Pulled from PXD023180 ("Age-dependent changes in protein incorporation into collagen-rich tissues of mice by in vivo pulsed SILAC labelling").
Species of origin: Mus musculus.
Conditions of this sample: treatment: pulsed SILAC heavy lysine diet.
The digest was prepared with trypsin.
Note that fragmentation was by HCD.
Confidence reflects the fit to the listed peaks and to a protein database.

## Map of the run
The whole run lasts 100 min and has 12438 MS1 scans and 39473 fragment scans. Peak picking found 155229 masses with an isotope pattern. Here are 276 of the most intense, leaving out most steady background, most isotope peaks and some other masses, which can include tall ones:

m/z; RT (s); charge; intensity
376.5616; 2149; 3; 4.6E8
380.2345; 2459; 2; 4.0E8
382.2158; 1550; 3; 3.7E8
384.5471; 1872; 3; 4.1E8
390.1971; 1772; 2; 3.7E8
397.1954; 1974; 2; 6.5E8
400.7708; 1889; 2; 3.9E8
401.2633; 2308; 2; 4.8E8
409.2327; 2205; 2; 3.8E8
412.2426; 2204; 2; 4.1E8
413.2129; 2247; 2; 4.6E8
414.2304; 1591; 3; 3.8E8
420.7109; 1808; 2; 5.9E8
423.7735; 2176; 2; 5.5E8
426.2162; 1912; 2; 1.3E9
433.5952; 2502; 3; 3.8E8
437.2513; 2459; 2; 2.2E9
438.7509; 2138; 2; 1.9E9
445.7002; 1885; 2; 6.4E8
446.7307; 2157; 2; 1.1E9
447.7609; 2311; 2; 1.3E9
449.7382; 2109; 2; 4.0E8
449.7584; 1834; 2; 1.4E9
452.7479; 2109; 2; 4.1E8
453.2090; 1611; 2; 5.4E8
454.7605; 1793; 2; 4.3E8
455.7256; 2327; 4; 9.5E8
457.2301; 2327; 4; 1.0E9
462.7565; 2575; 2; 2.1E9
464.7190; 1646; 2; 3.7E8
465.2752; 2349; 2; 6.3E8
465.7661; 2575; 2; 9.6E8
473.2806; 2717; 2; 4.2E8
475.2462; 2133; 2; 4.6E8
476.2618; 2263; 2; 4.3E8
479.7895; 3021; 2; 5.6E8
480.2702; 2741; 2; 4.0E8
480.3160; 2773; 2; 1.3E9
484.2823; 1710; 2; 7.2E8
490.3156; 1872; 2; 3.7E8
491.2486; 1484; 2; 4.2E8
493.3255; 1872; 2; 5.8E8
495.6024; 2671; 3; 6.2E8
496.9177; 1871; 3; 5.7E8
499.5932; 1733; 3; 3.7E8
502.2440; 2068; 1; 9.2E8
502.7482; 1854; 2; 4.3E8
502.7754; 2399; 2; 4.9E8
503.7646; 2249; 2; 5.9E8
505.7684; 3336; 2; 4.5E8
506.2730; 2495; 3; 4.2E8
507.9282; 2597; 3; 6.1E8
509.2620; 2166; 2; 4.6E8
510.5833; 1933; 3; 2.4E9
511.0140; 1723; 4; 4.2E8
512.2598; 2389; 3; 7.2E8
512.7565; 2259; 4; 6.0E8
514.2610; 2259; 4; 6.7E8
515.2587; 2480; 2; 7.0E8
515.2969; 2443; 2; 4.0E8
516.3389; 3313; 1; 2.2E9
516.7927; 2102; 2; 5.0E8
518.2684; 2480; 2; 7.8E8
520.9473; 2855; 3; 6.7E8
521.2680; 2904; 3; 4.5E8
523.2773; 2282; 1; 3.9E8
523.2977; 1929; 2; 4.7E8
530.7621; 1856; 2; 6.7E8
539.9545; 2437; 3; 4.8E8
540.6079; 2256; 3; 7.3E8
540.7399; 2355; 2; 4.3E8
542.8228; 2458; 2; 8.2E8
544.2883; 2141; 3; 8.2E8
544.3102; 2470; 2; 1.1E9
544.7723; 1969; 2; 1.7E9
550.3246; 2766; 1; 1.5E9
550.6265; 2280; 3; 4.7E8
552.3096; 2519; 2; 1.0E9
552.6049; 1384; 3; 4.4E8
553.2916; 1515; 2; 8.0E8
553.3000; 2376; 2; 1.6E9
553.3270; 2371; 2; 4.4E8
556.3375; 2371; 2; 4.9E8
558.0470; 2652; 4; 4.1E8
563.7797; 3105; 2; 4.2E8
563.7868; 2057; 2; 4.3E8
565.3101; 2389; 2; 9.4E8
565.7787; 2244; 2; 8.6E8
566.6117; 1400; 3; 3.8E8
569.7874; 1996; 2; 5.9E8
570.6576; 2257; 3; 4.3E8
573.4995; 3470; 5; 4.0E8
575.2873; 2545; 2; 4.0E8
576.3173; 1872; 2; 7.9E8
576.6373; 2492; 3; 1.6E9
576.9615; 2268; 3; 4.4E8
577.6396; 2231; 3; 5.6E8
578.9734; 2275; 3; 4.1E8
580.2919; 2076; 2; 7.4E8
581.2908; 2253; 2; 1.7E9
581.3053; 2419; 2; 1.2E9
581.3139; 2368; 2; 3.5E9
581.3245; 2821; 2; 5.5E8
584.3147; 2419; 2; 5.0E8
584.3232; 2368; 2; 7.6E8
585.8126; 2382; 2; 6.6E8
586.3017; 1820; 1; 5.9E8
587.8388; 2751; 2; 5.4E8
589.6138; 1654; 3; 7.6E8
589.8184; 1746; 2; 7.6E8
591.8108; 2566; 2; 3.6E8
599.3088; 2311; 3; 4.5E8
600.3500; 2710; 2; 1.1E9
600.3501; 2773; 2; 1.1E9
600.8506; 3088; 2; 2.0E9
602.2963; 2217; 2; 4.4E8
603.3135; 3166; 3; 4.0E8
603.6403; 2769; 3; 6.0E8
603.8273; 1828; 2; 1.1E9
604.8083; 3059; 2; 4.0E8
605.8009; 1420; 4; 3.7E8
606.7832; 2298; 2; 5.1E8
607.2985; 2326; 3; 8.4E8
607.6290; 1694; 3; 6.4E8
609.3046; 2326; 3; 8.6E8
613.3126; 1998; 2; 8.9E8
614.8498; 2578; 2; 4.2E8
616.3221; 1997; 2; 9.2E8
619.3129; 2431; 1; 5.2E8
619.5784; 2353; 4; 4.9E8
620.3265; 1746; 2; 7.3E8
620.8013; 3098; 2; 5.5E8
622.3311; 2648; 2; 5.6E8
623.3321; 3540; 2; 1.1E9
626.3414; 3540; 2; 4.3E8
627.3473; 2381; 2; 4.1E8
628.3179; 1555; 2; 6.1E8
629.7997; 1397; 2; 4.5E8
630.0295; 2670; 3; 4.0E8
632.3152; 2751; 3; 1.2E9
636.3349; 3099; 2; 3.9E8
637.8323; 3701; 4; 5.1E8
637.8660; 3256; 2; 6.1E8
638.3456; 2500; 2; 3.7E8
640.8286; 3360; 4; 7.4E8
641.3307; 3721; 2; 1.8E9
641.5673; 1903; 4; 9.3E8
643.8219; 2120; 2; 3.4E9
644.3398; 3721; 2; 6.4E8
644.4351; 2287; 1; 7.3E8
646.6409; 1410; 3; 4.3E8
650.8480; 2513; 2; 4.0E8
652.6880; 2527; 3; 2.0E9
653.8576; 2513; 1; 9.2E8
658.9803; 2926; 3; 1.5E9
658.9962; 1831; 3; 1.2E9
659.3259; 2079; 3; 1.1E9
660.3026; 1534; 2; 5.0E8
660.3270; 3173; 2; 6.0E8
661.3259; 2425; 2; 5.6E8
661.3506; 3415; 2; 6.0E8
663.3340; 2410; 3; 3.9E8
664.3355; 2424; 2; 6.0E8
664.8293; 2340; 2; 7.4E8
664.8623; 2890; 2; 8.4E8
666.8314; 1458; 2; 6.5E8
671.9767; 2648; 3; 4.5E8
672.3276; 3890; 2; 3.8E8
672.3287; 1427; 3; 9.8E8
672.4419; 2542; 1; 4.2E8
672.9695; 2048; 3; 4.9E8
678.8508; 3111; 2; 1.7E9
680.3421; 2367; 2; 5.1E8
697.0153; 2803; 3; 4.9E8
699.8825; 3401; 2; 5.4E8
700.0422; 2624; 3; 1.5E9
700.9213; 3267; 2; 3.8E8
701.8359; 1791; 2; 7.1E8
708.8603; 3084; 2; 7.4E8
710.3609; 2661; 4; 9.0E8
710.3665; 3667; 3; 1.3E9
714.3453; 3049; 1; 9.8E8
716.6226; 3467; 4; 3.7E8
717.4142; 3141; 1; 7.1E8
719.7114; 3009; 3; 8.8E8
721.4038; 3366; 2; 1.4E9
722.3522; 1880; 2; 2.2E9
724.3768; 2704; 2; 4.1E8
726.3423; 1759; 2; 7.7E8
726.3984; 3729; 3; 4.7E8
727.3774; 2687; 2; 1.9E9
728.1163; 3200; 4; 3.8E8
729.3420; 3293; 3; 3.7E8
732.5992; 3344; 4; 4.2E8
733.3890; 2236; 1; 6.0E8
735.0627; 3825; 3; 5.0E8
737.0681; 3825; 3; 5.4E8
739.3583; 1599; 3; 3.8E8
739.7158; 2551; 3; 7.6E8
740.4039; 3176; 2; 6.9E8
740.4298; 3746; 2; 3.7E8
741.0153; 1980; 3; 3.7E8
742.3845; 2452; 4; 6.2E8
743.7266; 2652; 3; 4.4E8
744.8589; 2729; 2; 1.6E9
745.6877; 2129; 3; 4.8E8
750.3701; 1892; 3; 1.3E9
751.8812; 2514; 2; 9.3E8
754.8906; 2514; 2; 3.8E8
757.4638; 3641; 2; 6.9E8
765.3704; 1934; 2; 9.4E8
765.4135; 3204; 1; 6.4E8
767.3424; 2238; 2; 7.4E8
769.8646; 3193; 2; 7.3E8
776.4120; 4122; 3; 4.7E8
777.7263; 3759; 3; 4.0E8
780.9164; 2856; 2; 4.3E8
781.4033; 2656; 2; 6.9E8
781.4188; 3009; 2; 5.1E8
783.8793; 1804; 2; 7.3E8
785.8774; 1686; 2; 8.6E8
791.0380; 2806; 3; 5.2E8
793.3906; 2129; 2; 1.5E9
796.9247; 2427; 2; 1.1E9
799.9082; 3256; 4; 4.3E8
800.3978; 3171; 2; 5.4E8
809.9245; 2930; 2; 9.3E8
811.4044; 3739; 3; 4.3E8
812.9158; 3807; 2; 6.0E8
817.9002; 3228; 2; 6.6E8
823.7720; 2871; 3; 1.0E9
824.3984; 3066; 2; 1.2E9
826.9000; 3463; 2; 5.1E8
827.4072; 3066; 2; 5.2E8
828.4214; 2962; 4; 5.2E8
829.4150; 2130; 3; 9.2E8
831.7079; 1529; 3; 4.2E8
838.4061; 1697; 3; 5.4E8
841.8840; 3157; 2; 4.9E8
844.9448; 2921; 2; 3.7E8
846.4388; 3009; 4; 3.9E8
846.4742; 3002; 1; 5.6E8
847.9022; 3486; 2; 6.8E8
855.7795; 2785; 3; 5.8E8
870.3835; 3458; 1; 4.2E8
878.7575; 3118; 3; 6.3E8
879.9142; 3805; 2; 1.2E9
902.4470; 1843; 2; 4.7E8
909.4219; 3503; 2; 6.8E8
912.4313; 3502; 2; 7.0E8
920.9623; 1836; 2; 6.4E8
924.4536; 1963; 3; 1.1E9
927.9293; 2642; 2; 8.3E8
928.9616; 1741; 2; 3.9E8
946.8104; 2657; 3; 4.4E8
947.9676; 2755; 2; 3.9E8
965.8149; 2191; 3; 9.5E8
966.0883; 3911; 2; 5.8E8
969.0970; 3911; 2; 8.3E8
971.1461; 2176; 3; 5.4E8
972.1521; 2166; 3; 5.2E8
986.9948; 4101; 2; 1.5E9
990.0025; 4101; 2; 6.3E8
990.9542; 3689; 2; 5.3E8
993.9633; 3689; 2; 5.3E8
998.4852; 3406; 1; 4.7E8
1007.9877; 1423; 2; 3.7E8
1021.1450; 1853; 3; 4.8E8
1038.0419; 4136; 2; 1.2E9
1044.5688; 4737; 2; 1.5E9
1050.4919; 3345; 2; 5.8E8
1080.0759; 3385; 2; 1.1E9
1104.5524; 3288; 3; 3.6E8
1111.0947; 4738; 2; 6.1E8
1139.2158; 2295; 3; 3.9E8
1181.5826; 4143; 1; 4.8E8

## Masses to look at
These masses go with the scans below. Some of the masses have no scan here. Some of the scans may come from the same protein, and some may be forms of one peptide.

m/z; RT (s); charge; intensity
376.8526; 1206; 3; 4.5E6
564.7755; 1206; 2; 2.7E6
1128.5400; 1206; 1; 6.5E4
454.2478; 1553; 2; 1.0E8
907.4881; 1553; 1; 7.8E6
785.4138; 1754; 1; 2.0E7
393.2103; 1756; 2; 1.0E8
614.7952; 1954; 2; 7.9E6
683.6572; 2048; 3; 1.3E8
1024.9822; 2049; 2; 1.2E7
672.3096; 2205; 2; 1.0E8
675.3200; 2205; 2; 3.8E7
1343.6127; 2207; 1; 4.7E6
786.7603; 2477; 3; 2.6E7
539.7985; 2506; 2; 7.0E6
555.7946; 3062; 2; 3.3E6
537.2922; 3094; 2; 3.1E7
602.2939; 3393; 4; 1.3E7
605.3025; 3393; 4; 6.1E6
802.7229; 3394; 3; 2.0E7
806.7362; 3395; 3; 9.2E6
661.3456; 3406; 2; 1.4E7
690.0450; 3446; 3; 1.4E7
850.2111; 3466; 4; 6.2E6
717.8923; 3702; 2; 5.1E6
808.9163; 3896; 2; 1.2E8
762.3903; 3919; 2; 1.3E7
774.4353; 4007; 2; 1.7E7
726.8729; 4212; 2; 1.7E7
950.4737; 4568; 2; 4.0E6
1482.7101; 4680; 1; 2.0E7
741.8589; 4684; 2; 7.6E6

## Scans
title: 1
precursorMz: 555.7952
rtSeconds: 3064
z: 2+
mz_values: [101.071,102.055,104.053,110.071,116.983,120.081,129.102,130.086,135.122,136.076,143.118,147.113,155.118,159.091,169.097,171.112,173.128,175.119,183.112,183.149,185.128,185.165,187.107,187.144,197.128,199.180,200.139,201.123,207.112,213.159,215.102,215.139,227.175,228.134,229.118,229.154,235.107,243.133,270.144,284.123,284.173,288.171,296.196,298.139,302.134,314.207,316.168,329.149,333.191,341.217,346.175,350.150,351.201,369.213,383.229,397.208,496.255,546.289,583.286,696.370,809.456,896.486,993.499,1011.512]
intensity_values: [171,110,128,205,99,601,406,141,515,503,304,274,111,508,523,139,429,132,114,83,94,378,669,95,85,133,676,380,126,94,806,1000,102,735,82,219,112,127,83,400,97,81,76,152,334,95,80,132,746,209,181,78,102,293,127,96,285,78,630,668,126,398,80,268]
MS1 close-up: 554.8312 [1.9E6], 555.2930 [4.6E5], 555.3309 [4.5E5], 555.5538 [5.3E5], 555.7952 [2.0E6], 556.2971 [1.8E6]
Assignment: VDSIISYWK [confident]
From: Chitinase-like protein 3 (Chil3, O35744)
Peak identities:
147.11  y1
333.19  y2
496.26  y3
583.29  y4
696.37  y5
809.46  y6
896.49  y7
1011.51  y8
215.10  b2
302.13  b3
129.10  y1-H2O
130.09  y1-NH3
316.17  y2-NH3
993.50  y8-H2O
284.12  b3-H2O
397.21  b4-H2O
187.11  a2
173.13  int SI-CO
183.11  int SI-H2O
199.18  int II-CO
201.12  int SI
227.18  int II
296.20  int SII-H2O
314.21  int SII
350.15  int YW
136.08  imm. Y
159.09  imm. W

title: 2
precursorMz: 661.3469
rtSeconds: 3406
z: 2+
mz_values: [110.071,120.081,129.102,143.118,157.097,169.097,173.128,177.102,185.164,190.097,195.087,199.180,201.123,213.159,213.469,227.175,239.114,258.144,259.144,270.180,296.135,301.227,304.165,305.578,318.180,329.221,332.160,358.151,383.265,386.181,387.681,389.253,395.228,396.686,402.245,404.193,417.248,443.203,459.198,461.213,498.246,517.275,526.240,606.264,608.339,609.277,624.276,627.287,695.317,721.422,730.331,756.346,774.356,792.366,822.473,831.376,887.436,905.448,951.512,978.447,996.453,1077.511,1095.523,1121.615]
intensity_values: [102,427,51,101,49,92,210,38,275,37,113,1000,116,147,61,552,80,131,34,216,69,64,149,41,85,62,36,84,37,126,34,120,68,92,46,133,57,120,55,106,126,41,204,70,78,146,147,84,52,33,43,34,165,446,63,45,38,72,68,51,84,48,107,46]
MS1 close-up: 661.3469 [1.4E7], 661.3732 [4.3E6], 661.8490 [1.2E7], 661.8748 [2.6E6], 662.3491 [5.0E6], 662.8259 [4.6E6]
Assignment: LIVGFPAYGHTF [confident]
From: Chitinase-like protein 3 (Chil3, O35744) (or a close relative)
Peak identities:
404.19  y3
461.21  y4
624.28  y5
695.32  y6
792.37  y7
396.69  y7(2+)
996.45  y9
1095.52  y10
227.18  b2
383.27  b4
386.18  y3-H2O
443.20  y4-H2O
606.26  y5-H2O
774.36  y7-H2O
387.68  y7-H2O(2+)
978.45  y9-H2O
1077.51  y10-H2O
199.18  a2
129.10  int VG-CO
157.10  int VG
169.10  int PA
185.16  int IV-CO
195.09  int GH
213.16  int IV
239.11  int HT
270.18  int IVG
296.14  int GHT
304.17  int VGF
332.16  int PAY
358.15  int YGH
417.25  int IVGF
459.20  int YGHT
526.24  int PAYGH
627.29  int PAYGHT
110.07  imm. H
120.08  imm. F

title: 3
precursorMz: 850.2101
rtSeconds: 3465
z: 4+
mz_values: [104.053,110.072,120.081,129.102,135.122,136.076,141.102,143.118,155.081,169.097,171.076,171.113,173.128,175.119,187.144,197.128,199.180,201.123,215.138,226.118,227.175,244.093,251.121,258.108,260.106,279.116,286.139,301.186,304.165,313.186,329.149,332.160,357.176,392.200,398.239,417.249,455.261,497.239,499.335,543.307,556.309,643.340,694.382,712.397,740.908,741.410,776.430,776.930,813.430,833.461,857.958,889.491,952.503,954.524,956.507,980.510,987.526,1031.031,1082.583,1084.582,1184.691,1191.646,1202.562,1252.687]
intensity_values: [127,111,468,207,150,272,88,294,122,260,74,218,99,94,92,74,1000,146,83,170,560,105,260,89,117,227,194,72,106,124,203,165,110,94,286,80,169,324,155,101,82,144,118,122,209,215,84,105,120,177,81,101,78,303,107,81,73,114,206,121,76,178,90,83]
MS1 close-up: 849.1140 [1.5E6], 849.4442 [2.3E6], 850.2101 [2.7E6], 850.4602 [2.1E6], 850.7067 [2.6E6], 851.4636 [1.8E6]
Assignment: LIVGFPAYGHTFILSDPSKTGIGAPTISTGPPGK with an M+1 precursor [fairly confident]
From: Chitinase-like protein 3 (Chil3, O35744)
Peak identities:
301.19  y3
398.24  y4
455.26  y5
556.31  y6
643.34  y7
954.52  y10
1082.58  y12
1252.69  y14
833.46  y18(2+)
956.51  y29(3+)
227.18  b2
129.10  y1-H2O
199.18  a2
141.10  int PA-CO
143.12  int GI-CO
155.08  int GP
169.10  int PA
171.11  int GI
173.13  int LS-CO
187.14  int TI-CO
197.13  int TI-H2O
201.12  int LS
215.14  int TI
226.12  int GAP
304.17  int VGF
313.19  int PSK
332.16  int PAY
417.25  int IVGF
110.07  imm. H
120.08  imm. F
136.08  imm. Y

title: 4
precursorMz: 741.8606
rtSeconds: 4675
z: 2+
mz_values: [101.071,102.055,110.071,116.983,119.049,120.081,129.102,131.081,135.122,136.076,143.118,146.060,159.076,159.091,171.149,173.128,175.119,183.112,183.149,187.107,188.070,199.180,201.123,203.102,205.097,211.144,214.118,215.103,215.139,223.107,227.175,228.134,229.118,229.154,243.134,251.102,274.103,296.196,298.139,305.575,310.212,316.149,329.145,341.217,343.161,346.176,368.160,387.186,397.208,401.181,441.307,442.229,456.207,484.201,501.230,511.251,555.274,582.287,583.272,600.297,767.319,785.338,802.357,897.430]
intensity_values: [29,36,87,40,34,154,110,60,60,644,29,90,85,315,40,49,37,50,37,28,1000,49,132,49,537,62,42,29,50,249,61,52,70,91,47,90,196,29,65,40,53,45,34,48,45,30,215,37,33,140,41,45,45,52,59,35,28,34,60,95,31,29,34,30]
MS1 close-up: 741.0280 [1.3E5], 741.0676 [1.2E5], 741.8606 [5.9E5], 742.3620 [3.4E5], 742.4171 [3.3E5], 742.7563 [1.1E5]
Assignment: SADLNVDSIISYW [confident]
From: Chitinase-like protein 3 (Chil3, O35744)
Peak identities:
205.10  y1
368.16  y2
159.08  b2
274.10  b3
387.19  b4
501.23  b5
600.30  b6
802.36  b8
484.20  b5-NH3
582.29  b6-H2O
583.27  b6-NH3
897.43  b9-H2O
131.08  a2
298.14  int DSI-H2O
316.15  int DSI
329.15  int NVD
343.16  int DLN
442.23  int DLNV
136.08  imm. Y
159.09  imm. W

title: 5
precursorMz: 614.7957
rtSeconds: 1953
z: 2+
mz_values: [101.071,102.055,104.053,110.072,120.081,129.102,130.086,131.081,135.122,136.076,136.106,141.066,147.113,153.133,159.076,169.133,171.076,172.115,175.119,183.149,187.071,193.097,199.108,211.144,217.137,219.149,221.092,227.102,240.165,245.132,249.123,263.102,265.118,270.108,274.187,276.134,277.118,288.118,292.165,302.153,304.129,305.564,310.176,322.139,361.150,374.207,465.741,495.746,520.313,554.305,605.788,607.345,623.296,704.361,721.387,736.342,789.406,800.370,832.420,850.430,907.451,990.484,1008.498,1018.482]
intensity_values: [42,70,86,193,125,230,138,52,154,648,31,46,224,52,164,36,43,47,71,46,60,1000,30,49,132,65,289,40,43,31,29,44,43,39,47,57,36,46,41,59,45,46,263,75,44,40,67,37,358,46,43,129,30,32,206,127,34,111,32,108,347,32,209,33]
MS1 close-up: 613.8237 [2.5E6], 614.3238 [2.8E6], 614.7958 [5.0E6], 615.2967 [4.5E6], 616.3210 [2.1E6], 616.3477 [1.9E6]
Assignment: GYTGENSPLYK [confident]
From: Chitinase-like protein 3 (Chil3, O35744) (or a close relative)
Peak identities:
147.11  y1
310.18  y2
520.31  y4
607.35  y5
721.39  y6
850.43  y7
907.45  y8
1008.50  y9
221.09  b2
322.14  b3
129.10  y1-H2O
130.09  y1-NH3
292.17  y2-H2O
704.36  y6-NH3
832.42  y7-H2O
990.48  y9-H2O
495.75  y9-H2O(2+)
304.13  b3-H2O
361.15  b4-H2O
193.10  a2
605.79  parent-H2O(2+)
131.08  int TG-CO
141.07  int TG-H2O
159.08  int TG
183.15  int PL-CO
187.07  int GE
211.14  int PL
265.12  int YT
270.11  int TGE-H2O
288.12  int TGE
374.21  int PLY
102.06  imm. E
136.08  imm. Y

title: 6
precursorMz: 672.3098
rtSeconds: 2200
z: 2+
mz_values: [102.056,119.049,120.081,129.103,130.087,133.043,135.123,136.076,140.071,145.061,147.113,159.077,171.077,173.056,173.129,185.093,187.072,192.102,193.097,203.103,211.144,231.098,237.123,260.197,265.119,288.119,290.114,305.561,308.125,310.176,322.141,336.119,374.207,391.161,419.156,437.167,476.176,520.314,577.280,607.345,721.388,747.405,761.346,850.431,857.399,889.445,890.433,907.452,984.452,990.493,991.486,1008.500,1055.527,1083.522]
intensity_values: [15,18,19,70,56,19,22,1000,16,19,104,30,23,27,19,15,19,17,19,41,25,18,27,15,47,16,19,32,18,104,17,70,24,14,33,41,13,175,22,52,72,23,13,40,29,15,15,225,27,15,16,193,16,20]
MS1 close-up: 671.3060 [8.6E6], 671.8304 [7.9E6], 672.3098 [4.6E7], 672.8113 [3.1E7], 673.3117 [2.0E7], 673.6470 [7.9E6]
Against scan 5, this peptide measures about 115.03 Da heavier. Shared peaks include scan 5's y1, y2, y4, y5, y6, y7, y8 and y9. Moved by the same mass: scan 5's b2 to 336.12 (b3 here), b3 to 437.17 (b4 here).
Assignment: DGYTGENSPLYK [confident]
From: Chitinase-like protein 3 (Chil3, O35744)
Peak identities:
147.11  y1
310.18  y2
520.31  y4
607.35  y5
721.39  y6
850.43  y7
907.45  y8
1008.50  y9
173.06  b2
336.12  b3
437.17  b4
129.10  y1-H2O
130.09  y1-NH3
889.45  y8-H2O
890.43  y8-NH3
990.49  y9-H2O
577.28  y10-H2O(2+)
419.16  b4-H2O
476.18  b5-H2O
145.06  a2
308.13  a3
159.08  int TG
185.09  int SP
187.07  int GE
211.14  int PL
237.12  int YT-CO
265.12  int YT
288.12  int TGE
322.14  int GYT
374.21  int PLY
102.06  imm. E
136.08  imm. Y

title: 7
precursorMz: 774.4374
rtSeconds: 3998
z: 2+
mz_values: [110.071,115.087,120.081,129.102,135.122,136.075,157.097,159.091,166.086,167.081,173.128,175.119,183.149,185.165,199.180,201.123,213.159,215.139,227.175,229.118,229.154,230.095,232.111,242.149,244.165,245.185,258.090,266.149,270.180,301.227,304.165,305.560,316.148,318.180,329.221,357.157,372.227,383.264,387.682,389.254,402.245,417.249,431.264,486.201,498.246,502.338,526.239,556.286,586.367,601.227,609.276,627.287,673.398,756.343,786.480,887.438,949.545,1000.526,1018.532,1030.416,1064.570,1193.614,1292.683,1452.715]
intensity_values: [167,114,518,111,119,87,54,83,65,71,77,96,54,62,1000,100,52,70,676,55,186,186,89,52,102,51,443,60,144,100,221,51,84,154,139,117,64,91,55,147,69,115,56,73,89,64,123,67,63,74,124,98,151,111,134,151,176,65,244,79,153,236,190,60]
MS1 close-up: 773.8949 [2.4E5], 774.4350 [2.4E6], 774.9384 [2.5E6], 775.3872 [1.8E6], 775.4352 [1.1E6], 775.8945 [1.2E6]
Against scan 2, this peptide measures about 226.18 Da heavier. The peaks in common include that scan's b2 and b4. Shifted by that mass: that scan's y7 to 1018.53 (y9 here).
Assignment: LIVGFPAYGHTFIL [tentative]
From: Chitinase-like protein 3 (Chil3, O35744) (or a close relative), if the peptide is right
Peak identities:
245.19  y2
1018.53  y9
227.18  b2
383.26  b4
1000.53  y9-H2O
199.18  a2
270.18  int IVG
304.17  int VGF
417.25  int IVGF
526.24  int PAYGH
627.29  int PAYGHT
110.07  imm. H
120.08  imm. F
136.08  imm. Y

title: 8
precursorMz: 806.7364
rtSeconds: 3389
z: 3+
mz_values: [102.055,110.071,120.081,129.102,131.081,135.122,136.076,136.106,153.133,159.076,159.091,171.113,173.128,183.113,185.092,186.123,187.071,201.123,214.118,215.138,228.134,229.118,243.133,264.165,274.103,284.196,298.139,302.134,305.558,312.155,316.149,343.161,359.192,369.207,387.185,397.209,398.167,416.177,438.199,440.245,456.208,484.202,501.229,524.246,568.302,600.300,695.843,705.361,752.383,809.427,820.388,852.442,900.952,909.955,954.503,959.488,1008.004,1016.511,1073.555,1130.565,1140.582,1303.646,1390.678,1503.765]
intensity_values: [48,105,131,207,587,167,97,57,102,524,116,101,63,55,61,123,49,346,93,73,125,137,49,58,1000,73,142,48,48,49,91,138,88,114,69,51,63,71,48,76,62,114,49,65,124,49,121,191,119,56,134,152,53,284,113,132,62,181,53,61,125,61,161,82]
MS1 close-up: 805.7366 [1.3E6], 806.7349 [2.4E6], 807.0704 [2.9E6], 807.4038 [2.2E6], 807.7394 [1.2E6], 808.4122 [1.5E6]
Relative to scan 4, the neutral mass is about 935.48 Da heavier. Recurring here: that scan's b2, b3, b4, b5 and b6. Shifted by that mass: that scan's y1 to 1140.58 (y10 here), y2 to 1303.65 (y11 here).
Assignment: SADLNVDSIISYWK[Label:13C(6)]DHGAASEK[Label:13C(6)] [confident]
From: Chitinase-like protein 3 (Chil3, O35744)
Peak identities:
153.13  y1
369.21  y3
440.25  y4
568.30  y6
705.36  y7
820.39  y8
954.50  y9
1140.58  y10
1303.65  y11
1390.68  y12
695.84  y12(2+)
1503.77  y13
752.38  y13(2+)
852.44  y15(2+)
909.96  y16(2+)
959.49  y17(2+)
1016.51  y18(2+)
1130.57  y20(2+)
159.08  b2
274.10  b3
387.19  b4
501.23  b5
600.30  b6
135.12  y1-H2O
136.11  y1-NH3
264.17  y2-H2O
900.95  y16-H2O(2+)
1008.00  y18-NH3(2+)
484.20  b5-NH3
131.08  a2
359.19  a4
173.13  int SI-CO
183.11  int SI-H2O
186.12  int NV-CO
187.07  int AD
201.12  int SI
214.12  int NV
228.13  int LN
229.12  int DL
298.14  int DSI-H2O
302.13  int VDS
316.15  int DSI
343.16  int DLN
416.18  int NVDS
102.06  imm. E
110.07  imm. H
136.08  imm. Y
159.09  imm. W

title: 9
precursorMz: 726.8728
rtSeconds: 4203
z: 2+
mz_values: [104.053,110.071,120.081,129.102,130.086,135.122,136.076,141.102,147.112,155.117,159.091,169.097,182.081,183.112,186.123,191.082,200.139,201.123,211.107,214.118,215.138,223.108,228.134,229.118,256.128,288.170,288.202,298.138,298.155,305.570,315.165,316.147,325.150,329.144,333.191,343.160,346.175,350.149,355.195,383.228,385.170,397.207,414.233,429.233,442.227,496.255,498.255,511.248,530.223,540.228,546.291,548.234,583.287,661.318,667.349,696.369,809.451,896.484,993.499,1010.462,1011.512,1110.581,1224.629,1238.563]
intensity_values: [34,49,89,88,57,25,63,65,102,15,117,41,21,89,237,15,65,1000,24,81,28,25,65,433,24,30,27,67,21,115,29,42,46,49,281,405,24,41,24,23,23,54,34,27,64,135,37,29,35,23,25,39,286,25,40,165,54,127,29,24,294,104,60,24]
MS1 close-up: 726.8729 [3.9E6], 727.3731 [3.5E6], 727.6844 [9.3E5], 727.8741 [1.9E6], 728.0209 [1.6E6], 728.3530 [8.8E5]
Relative to scan 1, this peptide measures about 342.16 Da heavier. Recurring here: scan 1's y1, y2, y3, y4, y5, y6, y7 and y8.
Assignment: DLNVDSIISYWK [confident]
From: Chitinase-like protein 3 (Chil3, O35744)
Peak identities:
147.11  y1
333.19  y2
496.26  y3
583.29  y4
696.37  y5
809.45  y6
896.48  y7
1011.51  y8
1110.58  y9
1224.63  y10
229.12  b2
343.16  b3
442.23  b4
129.10  y1-H2O
130.09  y1-NH3
993.50  y8-H2O
211.11  b2-H2O
325.15  b3-H2O
540.23  b5-NH3
201.12  a2
315.17  a3
414.23  a4
186.12  int NV-CO
200.14  int LN-CO
214.12  int NV
228.13  int LN
298.14  int DSI-H2O
316.15  int DSI
329.14  int NVD
350.15  int YW
429.23  int DSII
136.08  imm. Y
159.09  imm. W

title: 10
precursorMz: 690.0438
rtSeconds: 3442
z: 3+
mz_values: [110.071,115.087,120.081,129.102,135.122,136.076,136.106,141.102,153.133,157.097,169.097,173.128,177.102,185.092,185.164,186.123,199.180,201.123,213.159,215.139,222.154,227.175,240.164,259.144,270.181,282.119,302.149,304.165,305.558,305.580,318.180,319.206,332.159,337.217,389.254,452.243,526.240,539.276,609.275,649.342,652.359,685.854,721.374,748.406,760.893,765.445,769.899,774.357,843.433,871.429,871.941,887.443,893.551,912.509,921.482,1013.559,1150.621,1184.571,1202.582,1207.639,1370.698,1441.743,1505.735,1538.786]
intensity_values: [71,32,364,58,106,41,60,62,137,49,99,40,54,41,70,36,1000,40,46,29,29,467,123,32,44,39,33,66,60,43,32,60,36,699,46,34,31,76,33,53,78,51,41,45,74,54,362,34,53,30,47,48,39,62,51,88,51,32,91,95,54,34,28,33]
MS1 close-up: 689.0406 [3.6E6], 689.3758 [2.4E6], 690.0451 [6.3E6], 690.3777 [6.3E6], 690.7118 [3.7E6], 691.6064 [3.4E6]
Relative to scan 2, the neutral mass is about 746.43 Da heavier. Recurring here: scan 2's b2. Moved by the same mass: that scan's y3 to 1150.62 (y10 here), y4 to 1207.64 (y11 here), y5 to 1370.70 (y12 here), y6 to 1441.74 (y13 here), y7 to 1538.79 (y14 here).
Assignment: LIVGFPAYGHTFILSDPSK[Label:13C(6)] [confident]
From: Chitinase-like protein 3 (Chil3, O35744) (or a close relative)
Peak identities:
153.13  y1
240.16  y2
337.22  y3
452.24  y4
539.28  y5
652.36  y6
765.45  y7
912.51  y8
1013.56  y9
1150.62  y10
1207.64  y11
1370.70  y12
685.85  y12(2+)
1441.74  y13
721.37  y13(2+)
1538.79  y14
769.90  y14(2+)
843.43  y15(2+)
871.94  y16(2+)
921.48  y17(2+)
227.18  b2
135.12  y1-H2O
136.11  y1-NH3
222.15  y2-H2O
319.21  y3-H2O
760.89  y14-H2O(2+)
199.18  a2
129.10  int VG-CO
141.10  int PA-CO
157.10  int VG
169.10  int PA
173.13  int LS-CO
185.09  int PS
185.16  int IV-CO
201.12  int LS
213.16  int IV
270.18  int IVG
302.15  int GFP
304.17  int VGF
332.16  int PAY
526.24  int PAYGH
110.07  imm. H
120.08  imm. F
136.08  imm. Y

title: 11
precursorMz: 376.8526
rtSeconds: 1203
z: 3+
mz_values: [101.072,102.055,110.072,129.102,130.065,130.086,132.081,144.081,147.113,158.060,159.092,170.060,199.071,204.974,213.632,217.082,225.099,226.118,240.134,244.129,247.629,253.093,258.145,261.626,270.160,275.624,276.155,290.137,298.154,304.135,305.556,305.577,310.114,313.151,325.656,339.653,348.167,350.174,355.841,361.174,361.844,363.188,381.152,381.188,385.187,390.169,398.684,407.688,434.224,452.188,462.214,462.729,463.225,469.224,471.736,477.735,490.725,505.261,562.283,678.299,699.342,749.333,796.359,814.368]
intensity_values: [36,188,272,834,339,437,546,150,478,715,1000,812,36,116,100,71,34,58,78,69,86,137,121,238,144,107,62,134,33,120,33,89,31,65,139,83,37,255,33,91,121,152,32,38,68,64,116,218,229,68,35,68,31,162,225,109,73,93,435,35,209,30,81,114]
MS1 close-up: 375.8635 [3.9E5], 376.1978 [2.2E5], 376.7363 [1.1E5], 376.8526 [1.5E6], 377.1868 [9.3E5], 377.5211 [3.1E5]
Assignment: WKDHGAASEK [confident]
From: Chitinase-like protein 3 (Chil3, O35744) (or a close relative)
Peak identities:
147.11  y1
276.16  y2
363.19  y3
434.22  y4
505.26  y5
562.28  y6
699.34  y7
350.17  y7(2+)
814.37  y8
407.69  y8(2+)
471.74  y9(2+)
348.17  b6(2+)
129.10  y1-H2O
130.09  y1-NH3
258.15  y2-H2O
244.13  y5-H2O(2+)
796.36  y8-H2O
398.68  y8-H2O(2+)
462.73  y9-H2O(2+)
463.23  y9-NH3(2+)
298.15  b2-NH3
275.62  b4-NH3(2+)
304.14  b5-NH3(2+)
678.30  b6-NH3
339.65  b6-NH3(2+)
749.33  b7-NH3
199.07  int SE-H2O
217.08  int SE
225.10  int DH-CO
253.09  int DH
310.11  int DHG
381.15  int DHGA
381.19  int KDH
102.06  imm. E
110.07  imm. H
159.09  imm. W

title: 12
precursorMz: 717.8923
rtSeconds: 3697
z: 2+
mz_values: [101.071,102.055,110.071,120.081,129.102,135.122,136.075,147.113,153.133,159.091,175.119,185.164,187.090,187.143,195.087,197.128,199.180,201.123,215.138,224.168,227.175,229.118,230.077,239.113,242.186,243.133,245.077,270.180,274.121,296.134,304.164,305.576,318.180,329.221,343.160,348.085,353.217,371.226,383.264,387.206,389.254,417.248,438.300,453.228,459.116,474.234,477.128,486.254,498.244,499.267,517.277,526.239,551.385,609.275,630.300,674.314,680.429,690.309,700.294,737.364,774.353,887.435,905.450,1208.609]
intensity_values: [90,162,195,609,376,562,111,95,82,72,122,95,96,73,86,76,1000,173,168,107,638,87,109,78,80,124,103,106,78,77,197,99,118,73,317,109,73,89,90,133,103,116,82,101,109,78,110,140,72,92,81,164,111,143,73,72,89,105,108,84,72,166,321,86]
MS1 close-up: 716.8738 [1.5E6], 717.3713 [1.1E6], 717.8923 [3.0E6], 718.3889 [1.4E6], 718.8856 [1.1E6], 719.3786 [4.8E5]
Compared with scan 2, this peptide measures about 113.09 Da heavier. Shared peaks include that scan's b2 and b4. Shifted by that mass, divided by the ion's charge: that scan's y3 to 517.28 (y4 here), y5 to 737.36 (y6 here), y7 to 905.45 (y8 here), y7(2+) to 453.23 (y8(2+) here), y10 to 1208.61 (y11 here).
Assignment: LIVGFPAYGHTFI [leaning]
From: Chitinase-like protein 3 (Chil3, O35744) (or a close relative), if the peptide is right
Peak identities:
517.28  y4
737.36  y6
905.45  y8
453.23  y8(2+)
1208.61  y11
227.18  b2
383.26  b4
499.27  y4-H2O
887.44  y8-H2O
199.18  a2
270.18  int IVG
296.13  int GHT
304.16  int VGF
417.25  int IVGF
526.24  int PAYGH
110.07  imm. H
120.08  imm. F
136.08  imm. Y

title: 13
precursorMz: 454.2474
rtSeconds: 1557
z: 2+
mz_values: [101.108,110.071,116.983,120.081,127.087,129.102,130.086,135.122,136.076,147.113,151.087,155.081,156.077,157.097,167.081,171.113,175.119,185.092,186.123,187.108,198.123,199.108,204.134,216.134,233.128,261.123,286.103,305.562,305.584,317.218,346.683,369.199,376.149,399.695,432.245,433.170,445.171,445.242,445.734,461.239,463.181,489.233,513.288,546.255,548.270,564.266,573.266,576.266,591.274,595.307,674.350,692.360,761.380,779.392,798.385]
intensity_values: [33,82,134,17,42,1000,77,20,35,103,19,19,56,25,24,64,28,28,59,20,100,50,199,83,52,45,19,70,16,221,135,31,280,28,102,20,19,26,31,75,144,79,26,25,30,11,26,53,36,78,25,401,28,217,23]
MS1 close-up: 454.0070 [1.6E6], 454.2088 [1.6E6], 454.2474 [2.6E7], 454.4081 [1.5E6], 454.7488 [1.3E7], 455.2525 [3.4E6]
Assignment: KSPYDIGK [confident]
From: Chitinase-like protein 3 (Chil3, O35744) (or a close relative)
Peak identities:
147.11  y1
204.13  y2
317.22  y3
432.25  y4
595.31  y5
692.36  y6
346.68  y6(2+)
779.39  y7
216.13  b2
591.27  b5
761.38  b7
129.10  y1-H2O
130.09  y1-NH3
186.12  y2-H2O
187.11  y2-NH3
674.35  y6-H2O
198.12  b2-H2O
199.11  b2-NH3
573.27  b5-H2O
101.11  a1
445.24  parent-H2O(2+)
445.73  parent-NH3(2+)
157.10  int SP-CO
167.08  int SP-H2O
171.11  int IG
185.09  int SP
233.13  int PY-CO
261.12  int PY
376.15  int PYD
463.18  int SPYD
489.23  int PYDI
546.26  int PYDIG
136.08  imm. Y

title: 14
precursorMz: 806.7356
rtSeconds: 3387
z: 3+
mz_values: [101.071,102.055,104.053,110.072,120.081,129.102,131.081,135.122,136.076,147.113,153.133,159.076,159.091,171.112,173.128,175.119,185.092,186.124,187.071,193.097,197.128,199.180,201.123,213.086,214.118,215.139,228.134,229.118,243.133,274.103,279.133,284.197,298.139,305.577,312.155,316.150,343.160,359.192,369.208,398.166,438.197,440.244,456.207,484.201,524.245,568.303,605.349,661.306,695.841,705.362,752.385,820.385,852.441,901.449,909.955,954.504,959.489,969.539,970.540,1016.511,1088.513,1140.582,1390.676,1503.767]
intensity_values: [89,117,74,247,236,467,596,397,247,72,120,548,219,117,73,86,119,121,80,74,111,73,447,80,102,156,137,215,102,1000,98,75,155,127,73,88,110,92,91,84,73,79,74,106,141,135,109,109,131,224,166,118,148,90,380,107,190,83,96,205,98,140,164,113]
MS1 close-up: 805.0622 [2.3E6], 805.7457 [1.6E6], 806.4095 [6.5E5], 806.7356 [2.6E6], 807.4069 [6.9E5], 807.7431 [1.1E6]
Same precursor as scan 8 and at about the same time. Recurring here: scan 8's y12, y12(2+), y13, y13(2+), y15(2+), y16(2+), y17(2+) and y18(2+).
Assignment: SADLNVDSIISYWK[Label:13C(6)]DHGAASEK[Label:13C(6)] [confident]
From: Chitinase-like protein 3 (Chil3, O35744)
Peak identities:
153.13  y1
369.21  y3
440.24  y4
568.30  y6
705.36  y7
820.39  y8
954.50  y9
1140.58  y10
1390.68  y12
695.84  y12(2+)
1503.77  y13
752.39  y13(2+)
852.44  y15(2+)
909.96  y16(2+)
959.49  y17(2+)
1016.51  y18(2+)
159.08  b2
274.10  b3
135.12  y1-H2O
901.45  y16-NH3(2+)
484.20  b5-NH3
131.08  a2
173.13  int SI-CO
186.12  int NV-CO
187.07  int AD
201.12  int SI
214.12  int NV
228.13  int LN
229.12  int DL
298.14  int DSI-H2O
316.15  int DSI
343.16  int DLN
102.06  imm. E
110.07  imm. H
136.08  imm. Y
159.09  imm. W

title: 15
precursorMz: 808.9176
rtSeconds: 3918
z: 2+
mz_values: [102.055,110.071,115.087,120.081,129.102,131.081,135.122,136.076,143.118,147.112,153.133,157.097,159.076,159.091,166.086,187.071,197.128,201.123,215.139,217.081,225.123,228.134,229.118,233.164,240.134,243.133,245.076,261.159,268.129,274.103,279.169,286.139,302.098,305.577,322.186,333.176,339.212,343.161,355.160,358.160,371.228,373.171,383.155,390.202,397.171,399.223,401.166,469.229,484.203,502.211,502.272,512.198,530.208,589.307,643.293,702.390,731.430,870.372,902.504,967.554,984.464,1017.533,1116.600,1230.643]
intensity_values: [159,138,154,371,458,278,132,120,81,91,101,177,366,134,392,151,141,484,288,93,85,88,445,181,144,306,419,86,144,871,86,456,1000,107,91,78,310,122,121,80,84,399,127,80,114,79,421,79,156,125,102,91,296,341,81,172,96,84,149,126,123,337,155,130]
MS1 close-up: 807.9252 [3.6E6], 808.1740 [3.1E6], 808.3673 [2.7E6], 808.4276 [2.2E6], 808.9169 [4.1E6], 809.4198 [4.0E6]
Relative to scan 14, the neutral mass is about 801.36 Da lighter. The peaks in common include scan 14's b2, b3 and y1. Moved by the same mass: scan 14's y10 to 339.21 (y2 here), y12 to 589.31 (y4 here), y13 to 702.39 (y5 here).
Assignment: SADLNVDSIISYWK[Label:13C(6)] [confident]
From: Chitinase-like protein 3 (Chil3, O35744)
Peak identities:
153.13  y1
339.21  y2
502.27  y3
589.31  y4
702.39  y5
902.50  y7
1017.53  y8
1116.60  y9
1230.64  y10
159.08  b2
274.10  b3
135.12  y1-H2O
322.19  y2-NH3
484.20  b5-NH3
131.08  a2
343.16  int DLN
136.08  imm. Y
159.09  imm. W

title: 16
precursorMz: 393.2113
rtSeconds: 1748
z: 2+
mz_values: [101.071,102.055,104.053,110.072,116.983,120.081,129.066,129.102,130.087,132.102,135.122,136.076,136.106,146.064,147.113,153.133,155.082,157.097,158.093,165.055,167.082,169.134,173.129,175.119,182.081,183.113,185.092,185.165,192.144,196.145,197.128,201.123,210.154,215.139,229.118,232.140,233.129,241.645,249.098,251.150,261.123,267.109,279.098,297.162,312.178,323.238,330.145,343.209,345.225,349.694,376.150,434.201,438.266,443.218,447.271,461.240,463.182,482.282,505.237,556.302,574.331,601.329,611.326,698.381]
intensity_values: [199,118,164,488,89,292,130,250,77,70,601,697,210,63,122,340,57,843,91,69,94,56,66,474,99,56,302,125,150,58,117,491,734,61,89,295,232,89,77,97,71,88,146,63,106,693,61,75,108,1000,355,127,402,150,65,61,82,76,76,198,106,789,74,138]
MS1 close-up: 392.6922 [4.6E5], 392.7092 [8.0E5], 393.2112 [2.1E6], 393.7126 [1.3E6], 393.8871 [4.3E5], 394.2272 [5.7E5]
Assignment: SPYDIGK[Label:13C(6)] [confident]
From: Chitinase-like protein 3 (Chil3, O35744) (or a close relative)
Peak identities:
153.13  y1
210.15  y2
323.24  y3
438.27  y4
601.33  y5
698.38  y6
349.69  y6(2+)
185.09  b2
463.18  b4
135.12  y1-H2O
136.11  y1-NH3
192.14  y2-H2O
167.08  b2-H2O
330.15  b3-H2O
157.10  a2
201.12  int DI-CO
229.12  int DI
233.13  int PY-CO
261.12  int PY
279.10  int YD
376.15  int PYD
136.08  imm. Y

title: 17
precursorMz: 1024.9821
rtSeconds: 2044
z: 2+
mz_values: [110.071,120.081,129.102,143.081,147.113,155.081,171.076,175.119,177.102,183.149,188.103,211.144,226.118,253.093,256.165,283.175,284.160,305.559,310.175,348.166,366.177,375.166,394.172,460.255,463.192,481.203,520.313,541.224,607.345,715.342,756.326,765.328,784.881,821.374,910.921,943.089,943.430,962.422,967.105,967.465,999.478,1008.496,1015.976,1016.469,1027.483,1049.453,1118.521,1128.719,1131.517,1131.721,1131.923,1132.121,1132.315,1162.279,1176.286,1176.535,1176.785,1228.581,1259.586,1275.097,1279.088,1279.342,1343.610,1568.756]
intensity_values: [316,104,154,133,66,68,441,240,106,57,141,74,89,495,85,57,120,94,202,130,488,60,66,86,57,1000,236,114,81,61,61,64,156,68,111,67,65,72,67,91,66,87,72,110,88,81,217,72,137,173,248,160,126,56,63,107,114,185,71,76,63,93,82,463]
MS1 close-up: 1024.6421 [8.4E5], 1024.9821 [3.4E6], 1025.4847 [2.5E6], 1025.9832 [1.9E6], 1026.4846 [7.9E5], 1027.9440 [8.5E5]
Against scan 6, this peptide measures about 705.34 Da heavier. Recurring here: scan 6's y1, y2, y4, y5 and y9.
Assignment: DLHDPKDGYTGENSPLYK [confident]
From: Chitinase-like protein 3 (Chil3, O35744)
Peak identities:
147.11  y1
310.18  y2
520.31  y4
607.35  y5
1008.50  y9
1228.58  y11
1343.61  y12
1568.76  y14
784.88  y14(2+)
910.92  y16(2+)
967.47  y17(2+)
366.18  b3
481.20  b4
821.37  b7
765.33  b14(2+)
129.10  y1-H2O
348.17  b3-H2O
463.19  b4-H2O
756.33  b14-H2O(2+)
1015.98  parent-H2O(2+)
1016.47  parent-NH3(2+)
183.15  int PL-CO
211.14  int PL
253.09  int HD
110.07  imm. H

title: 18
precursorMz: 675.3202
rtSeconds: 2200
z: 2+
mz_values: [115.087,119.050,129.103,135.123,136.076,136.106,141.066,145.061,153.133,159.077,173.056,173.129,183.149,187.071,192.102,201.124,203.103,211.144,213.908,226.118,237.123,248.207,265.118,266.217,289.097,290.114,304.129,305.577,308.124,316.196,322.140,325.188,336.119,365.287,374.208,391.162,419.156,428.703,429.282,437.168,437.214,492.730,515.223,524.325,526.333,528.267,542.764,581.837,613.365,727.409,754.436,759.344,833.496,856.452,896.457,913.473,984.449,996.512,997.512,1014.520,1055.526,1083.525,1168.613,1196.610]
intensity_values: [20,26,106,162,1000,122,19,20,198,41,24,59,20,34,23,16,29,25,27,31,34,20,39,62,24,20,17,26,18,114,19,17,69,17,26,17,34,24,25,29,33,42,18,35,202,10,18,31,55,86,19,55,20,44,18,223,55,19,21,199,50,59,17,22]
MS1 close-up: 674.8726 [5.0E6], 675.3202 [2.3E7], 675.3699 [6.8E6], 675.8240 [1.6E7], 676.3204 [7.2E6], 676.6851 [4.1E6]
Against scan 6, this peptide measures about 6.02 Da heavier. The peaks in common include scan 6's b2, b3 and b4. Moved by the same mass: that scan's y1 to 153.13, y2 to 316.20, y4 to 526.33, y5 to 613.37, y6 to 727.41.
Assignment: DGYTGENSPLYK[Label:13C(6)] [confident]
From: Chitinase-like protein 3 (Chil3, O35744)
Peak identities:
153.13  y1
316.20  y2
429.28  y3
526.33  y4
613.37  y5
727.41  y6
856.45  y7
913.47  y8
1014.52  y9
173.06  b2
336.12  b3
437.17  b4
135.12  y1-H2O
136.11  y1-NH3
996.51  y9-H2O
419.16  b4-H2O
145.06  a2
308.12  a3
141.07  int TG-H2O
159.08  int TG
183.15  int PL-CO
187.07  int GE
211.14  int PL
237.12  int YT-CO
265.12  int YT
304.13  int GYT-H2O
322.14  int GYT
374.21  int PLY
136.08  imm. Y
997.51  y9-H2O isotope

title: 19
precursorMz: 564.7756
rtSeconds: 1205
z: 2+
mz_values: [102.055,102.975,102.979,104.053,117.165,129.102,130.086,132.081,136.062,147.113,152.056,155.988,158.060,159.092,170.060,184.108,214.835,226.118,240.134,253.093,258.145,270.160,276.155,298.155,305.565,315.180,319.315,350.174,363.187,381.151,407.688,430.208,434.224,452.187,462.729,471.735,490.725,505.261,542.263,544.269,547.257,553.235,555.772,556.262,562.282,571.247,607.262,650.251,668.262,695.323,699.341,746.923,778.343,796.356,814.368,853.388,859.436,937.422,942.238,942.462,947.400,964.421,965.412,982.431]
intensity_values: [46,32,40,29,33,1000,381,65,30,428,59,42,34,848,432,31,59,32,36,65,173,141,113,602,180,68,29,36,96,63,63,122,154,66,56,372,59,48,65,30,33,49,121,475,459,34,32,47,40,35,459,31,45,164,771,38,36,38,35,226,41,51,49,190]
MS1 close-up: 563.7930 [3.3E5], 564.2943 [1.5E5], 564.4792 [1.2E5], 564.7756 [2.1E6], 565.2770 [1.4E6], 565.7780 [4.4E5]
The same neutral mass as scan 11, at another charge and at about the same time. Shared peaks include scan 11's y4, y5, y6, y7, y7(2+), y8, y8(2+) and y9(2+).
Assignment: WKDHGAASEK [confident]
From: Chitinase-like protein 3 (Chil3, O35744) (or a close relative)
Peak identities:
147.11  y1
276.16  y2
363.19  y3
434.22  y4
505.26  y5
562.28  y6
699.34  y7
350.17  y7(2+)
814.37  y8
407.69  y8(2+)
942.46  y9
471.74  y9(2+)
315.18  b2
430.21  b3
695.32  b6
853.39  b8
982.43  b9
129.10  y1-H2O
130.09  y1-NH3
258.15  y2-H2O
544.27  y6-H2O
796.36  y8-H2O
462.73  y9-H2O(2+)
298.16  b2-NH3
607.26  b5-NH3
964.42  b9-H2O
965.41  b9-NH3
555.77  parent-H2O(2+)
556.26  parent-NH3(2+)
253.09  int DH
381.15  int DHGA
102.06  imm. E
159.09  imm. W

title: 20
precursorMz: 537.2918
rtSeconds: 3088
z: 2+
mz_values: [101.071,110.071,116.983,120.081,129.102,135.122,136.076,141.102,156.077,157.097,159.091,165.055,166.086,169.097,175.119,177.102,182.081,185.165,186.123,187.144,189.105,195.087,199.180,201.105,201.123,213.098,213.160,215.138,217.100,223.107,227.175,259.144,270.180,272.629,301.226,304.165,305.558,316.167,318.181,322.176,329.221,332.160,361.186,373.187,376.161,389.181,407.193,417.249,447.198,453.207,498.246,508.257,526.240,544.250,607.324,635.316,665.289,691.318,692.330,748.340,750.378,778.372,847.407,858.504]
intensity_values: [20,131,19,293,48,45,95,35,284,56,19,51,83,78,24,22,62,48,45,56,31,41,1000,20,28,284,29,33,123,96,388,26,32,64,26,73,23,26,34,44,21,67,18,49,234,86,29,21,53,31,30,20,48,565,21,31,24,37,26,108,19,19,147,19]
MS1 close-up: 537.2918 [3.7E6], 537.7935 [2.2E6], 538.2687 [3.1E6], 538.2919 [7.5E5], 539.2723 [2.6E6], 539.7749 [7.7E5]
Relative to scan 2, the neutral mass is about 248.11 Da lighter. Recurring here: that scan's b2. Moved by the same mass: scan 2's y3 to 156.08 (y1 here), y4 to 213.10 (y2 here), y5 to 376.16 (y3 here), y6 to 447.20 (y4 here), y7 to 544.25 (y5 here).
Assignment: LIVGFPAYGH [confident]
From: Chitinase-like protein 3 (Chil3, O35744) (or a close relative)
Peak identities:
156.08  y1
213.10  y2
376.16  y3
447.20  y4
544.25  y5
272.63  y5(2+)
691.32  y6
748.34  y7
847.41  y8
227.18  b2
195.09  y2-H2O
199.18  a2
129.10  int VG-CO
141.10  int PA-CO
157.10  int VG
169.10  int PA
185.17  int IV-CO
213.16  int IV
270.18  int IVG
304.17  int VGF
316.17  int FPA
332.16  int PAY
373.19  int GFPA
389.18  int PAYG
417.25  int IVGF
110.07  imm. H
120.08  imm. F
136.08  imm. Y

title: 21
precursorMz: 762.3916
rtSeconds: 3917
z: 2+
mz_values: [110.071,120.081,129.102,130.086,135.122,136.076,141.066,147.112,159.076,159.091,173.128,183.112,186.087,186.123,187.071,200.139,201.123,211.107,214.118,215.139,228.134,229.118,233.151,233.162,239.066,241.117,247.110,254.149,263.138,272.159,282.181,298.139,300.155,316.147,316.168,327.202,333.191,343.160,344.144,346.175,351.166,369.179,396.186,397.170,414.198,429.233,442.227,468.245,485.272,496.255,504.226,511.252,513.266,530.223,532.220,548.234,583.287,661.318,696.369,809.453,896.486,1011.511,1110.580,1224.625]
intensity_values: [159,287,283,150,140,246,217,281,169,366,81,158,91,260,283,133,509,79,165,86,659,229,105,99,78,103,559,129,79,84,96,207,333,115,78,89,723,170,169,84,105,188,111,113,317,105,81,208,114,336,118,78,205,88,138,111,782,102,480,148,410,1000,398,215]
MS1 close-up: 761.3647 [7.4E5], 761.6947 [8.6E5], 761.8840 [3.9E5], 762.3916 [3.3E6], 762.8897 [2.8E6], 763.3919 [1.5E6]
Against scan 9, the neutral mass is about 71.04 Da heavier. The peaks in common include scan 9's y3, y4, y5, y6, y7, y8, y9 and y10. Shifted by that mass: that scan's b2 to 300.16 (b3 here), b3 to 414.20 (b4 here), b4 to 513.27 (b5 here).
Assignment: ADLNVDSIISYWK [confident]
From: Chitinase-like protein 3 (Chil3, O35744)
Peak identities:
147.11  y1
333.19  y2
496.26  y3
583.29  y4
696.37  y5
809.45  y6
896.49  y7
1011.51  y8
1110.58  y9
1224.63  y10
187.07  b2
300.16  b3
414.20  b4
513.27  b5
129.10  y1-H2O
130.09  y1-NH3
316.17  y2-NH3
396.19  b4-H2O
397.17  b4-NH3
159.08  a2
272.16  a3
485.27  a5
173.13  int SI-CO
183.11  int SI-H2O
186.12  int NV-CO
200.14  int LN-CO
201.12  int SI
214.12  int NV
228.13  int LN
229.12  int DL
298.14  int DSI-H2O
316.15  int DSI
327.20  int LNV
343.16  int DLN
429.23  int DSII
442.23  int DLNV
136.08  imm. Y
159.09  imm. W

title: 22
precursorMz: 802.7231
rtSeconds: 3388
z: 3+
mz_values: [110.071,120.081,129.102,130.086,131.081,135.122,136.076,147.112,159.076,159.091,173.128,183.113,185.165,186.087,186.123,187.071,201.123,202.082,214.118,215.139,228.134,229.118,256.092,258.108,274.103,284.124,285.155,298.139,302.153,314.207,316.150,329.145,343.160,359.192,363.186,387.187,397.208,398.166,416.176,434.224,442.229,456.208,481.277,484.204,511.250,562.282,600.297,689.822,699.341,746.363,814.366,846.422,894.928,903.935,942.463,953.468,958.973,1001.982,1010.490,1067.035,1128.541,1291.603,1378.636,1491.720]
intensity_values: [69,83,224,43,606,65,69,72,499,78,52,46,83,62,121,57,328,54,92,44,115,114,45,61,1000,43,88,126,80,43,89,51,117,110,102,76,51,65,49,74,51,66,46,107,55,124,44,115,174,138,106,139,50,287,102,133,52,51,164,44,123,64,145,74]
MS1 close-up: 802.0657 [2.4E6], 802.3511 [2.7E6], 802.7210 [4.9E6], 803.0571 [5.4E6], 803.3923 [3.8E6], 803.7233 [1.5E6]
Relative to scan 14, this peptide measures about 12.04 Da lighter. Shared peaks include that scan's b2 and b3. Shifted by that mass, divided by the ion's charge: scan 14's y9 to 942.46, y10 to 1128.54, y12 to 1378.64, y12(2+) to 689.82, y13 to 1491.72.
Assignment: SADLNVDSIISYWKDHGAASEK [confident]
From: Chitinase-like protein 3 (Chil3, O35744)
Peak identities:
147.11  y1
363.19  y3
434.22  y4
562.28  y6
699.34  y7
814.37  y8
942.46  y9
1128.54  y10
1291.60  y11
1378.64  y12
689.82  y12(2+)
1491.72  y13
746.36  y13(2+)
846.42  y15(2+)
903.94  y16(2+)
953.47  y17(2+)
1010.49  y18(2+)
1067.04  y19(2+)
159.08  b2
274.10  b3
387.19  b4
600.30  b6
129.10  y1-H2O
130.09  y1-NH3
894.93  y16-H2O(2+)
1001.98  y18-NH3(2+)
256.09  b3-H2O
484.20  b5-NH3
131.08  a2
359.19  a4
173.13  int SI-CO
183.11  int SI-H2O
186.12  int NV-CO
187.07  int AD
201.12  int SI
214.12  int NV
228.13  int LN
229.12  int DL
298.14  int DSI-H2O
314.21  int SII
316.15  int DSI
329.15  int NVD
343.16  int DLN
416.18  int NVDS
442.23  int DLNV
110.07  imm. H
136.08  imm. Y
159.09  imm. W

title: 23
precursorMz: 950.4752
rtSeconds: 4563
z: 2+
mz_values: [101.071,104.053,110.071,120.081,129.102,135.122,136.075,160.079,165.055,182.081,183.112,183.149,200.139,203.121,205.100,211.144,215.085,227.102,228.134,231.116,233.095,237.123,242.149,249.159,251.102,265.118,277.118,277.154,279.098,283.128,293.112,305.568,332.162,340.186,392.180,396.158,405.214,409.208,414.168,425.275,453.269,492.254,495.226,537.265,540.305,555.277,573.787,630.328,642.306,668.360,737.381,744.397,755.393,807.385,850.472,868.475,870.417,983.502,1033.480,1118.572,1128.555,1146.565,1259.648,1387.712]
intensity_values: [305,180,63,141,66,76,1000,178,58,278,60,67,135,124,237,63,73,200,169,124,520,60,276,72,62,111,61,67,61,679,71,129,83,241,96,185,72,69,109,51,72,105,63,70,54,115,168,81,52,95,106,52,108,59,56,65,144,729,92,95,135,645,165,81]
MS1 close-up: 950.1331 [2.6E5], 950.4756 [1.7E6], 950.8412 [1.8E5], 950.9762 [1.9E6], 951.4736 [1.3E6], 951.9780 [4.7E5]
Assignment: IPELSQSLDYIQVMTY [confident]
From: Chitinase-like protein 3 (Chil3, O35744) (or a close relative)
Peak identities:
182.08  y1
283.13  y2
414.17  y3
211.14  b2
340.19  b3
453.27  b4
540.31  b5
668.36  b6
755.39  b7
868.48  b8
983.50  b9
1146.57  b10
1259.65  b11
1387.71  b12
265.12  y2-H2O
396.16  y3-H2O
495.23  y4-H2O
737.38  b7-H2O
850.47  b8-H2O
1128.56  b10-H2O
183.15  a2
425.28  a4
1118.57  a10
200.14  int QV-CO
203.12  int VM-CO
205.10  int MT-CO
215.09  int MT-H2O
227.10  int PE
228.13  int QV
231.12  int VM
233.10  int MT
242.15  int IQ
249.16  int YI-CO
251.10  int DY-CO
277.15  int YI
279.10  int DY
332.16  int VMT
392.18  int LDY
405.21  int YIQ
555.28  int PELSQ
642.31  int PELSQS
101.07  imm. Q
104.05  imm. M
136.08  imm. Y

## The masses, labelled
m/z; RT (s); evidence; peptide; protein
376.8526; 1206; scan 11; WKDHGAASEK; Chil3 (or a close relative)
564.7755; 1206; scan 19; WKDHGAASEK; Chil3 (or a close relative)
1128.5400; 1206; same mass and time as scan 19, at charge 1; WKDHGAASEK; Chil3 (or a close relative)
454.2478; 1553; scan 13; KSPYDIGK; Chil3 (or a close relative)
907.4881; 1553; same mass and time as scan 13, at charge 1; KSPYDIGK; Chil3 (or a close relative)
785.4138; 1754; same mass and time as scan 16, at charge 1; SPYDIGK[Label:13C(6)]; Chil3 (or a close relative)
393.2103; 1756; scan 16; SPYDIGK[Label:13C(6)]; Chil3 (or a close relative)
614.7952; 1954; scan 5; GYTGENSPLYK; Chil3 (or a close relative)
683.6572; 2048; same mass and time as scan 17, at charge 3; DLHDPKDGYTGENSPLYK; Chil3
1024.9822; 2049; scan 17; DLHDPKDGYTGENSPLYK; Chil3
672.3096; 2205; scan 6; DGYTGENSPLYK; Chil3
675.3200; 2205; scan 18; DGYTGENSPLYK[Label:13C(6)]; Chil3
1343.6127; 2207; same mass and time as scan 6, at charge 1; DGYTGENSPLYK; Chil3
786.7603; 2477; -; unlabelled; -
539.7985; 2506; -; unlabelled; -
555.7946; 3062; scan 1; VDSIISYWK; Chil3
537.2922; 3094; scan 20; LIVGFPAYGH; Chil3 (or a close relative)
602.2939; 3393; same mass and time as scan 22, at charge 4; SADLNVDSIISYWKDHGAASEK; Chil3
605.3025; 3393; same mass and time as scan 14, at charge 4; SADLNVDSIISYWK[Label:13C(6)]DHGAASEK[Label:13C(6)]; Chil3
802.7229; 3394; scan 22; SADLNVDSIISYWKDHGAASEK; Chil3
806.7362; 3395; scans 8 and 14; SADLNVDSIISYWK[Label:13C(6)]DHGAASEK[Label:13C(6)]; Chil3
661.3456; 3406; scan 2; LIVGFPAYGHTF; Chil3 (or a close relative)
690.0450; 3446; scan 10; LIVGFPAYGHTFILSDPSK[Label:13C(6)]; Chil3 (or a close relative)
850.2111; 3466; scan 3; LIVGFPAYGHTFILSDPSKTGIGAPTISTGPPGK with an M+1 precursor; Chil3
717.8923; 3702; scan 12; LIVGFPAYGHTFI (uncertain); Chil3 (or a close relative), if the peptide is right
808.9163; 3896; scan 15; SADLNVDSIISYWK[Label:13C(6)]; Chil3
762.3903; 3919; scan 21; ADLNVDSIISYWK; Chil3
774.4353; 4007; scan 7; LIVGFPAYGHTFIL (uncertain); Chil3 (or a close relative), if the peptide is right
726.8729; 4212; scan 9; DLNVDSIISYWK; Chil3
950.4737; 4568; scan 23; IPELSQSLDYIQVMTY; Chil3 (or a close relative)
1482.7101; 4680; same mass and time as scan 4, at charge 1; SADLNVDSIISYW; Chil3
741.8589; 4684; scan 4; SADLNVDSIISYW; Chil3

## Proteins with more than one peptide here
- Scans 1, 2, 3, 4, 5, 6, 8, 9, 10, 11, 13, 14, 15, 16, 17, 18, 19, 20, 21, 22 and 23: 17 peptides of Chitinase-like protein 3 (Chil3, O35744). These scans cover residues 197-293 of its 398 residues. 8 of the peptides could also come from a close relative. Scans 7 and 12 may belong here too.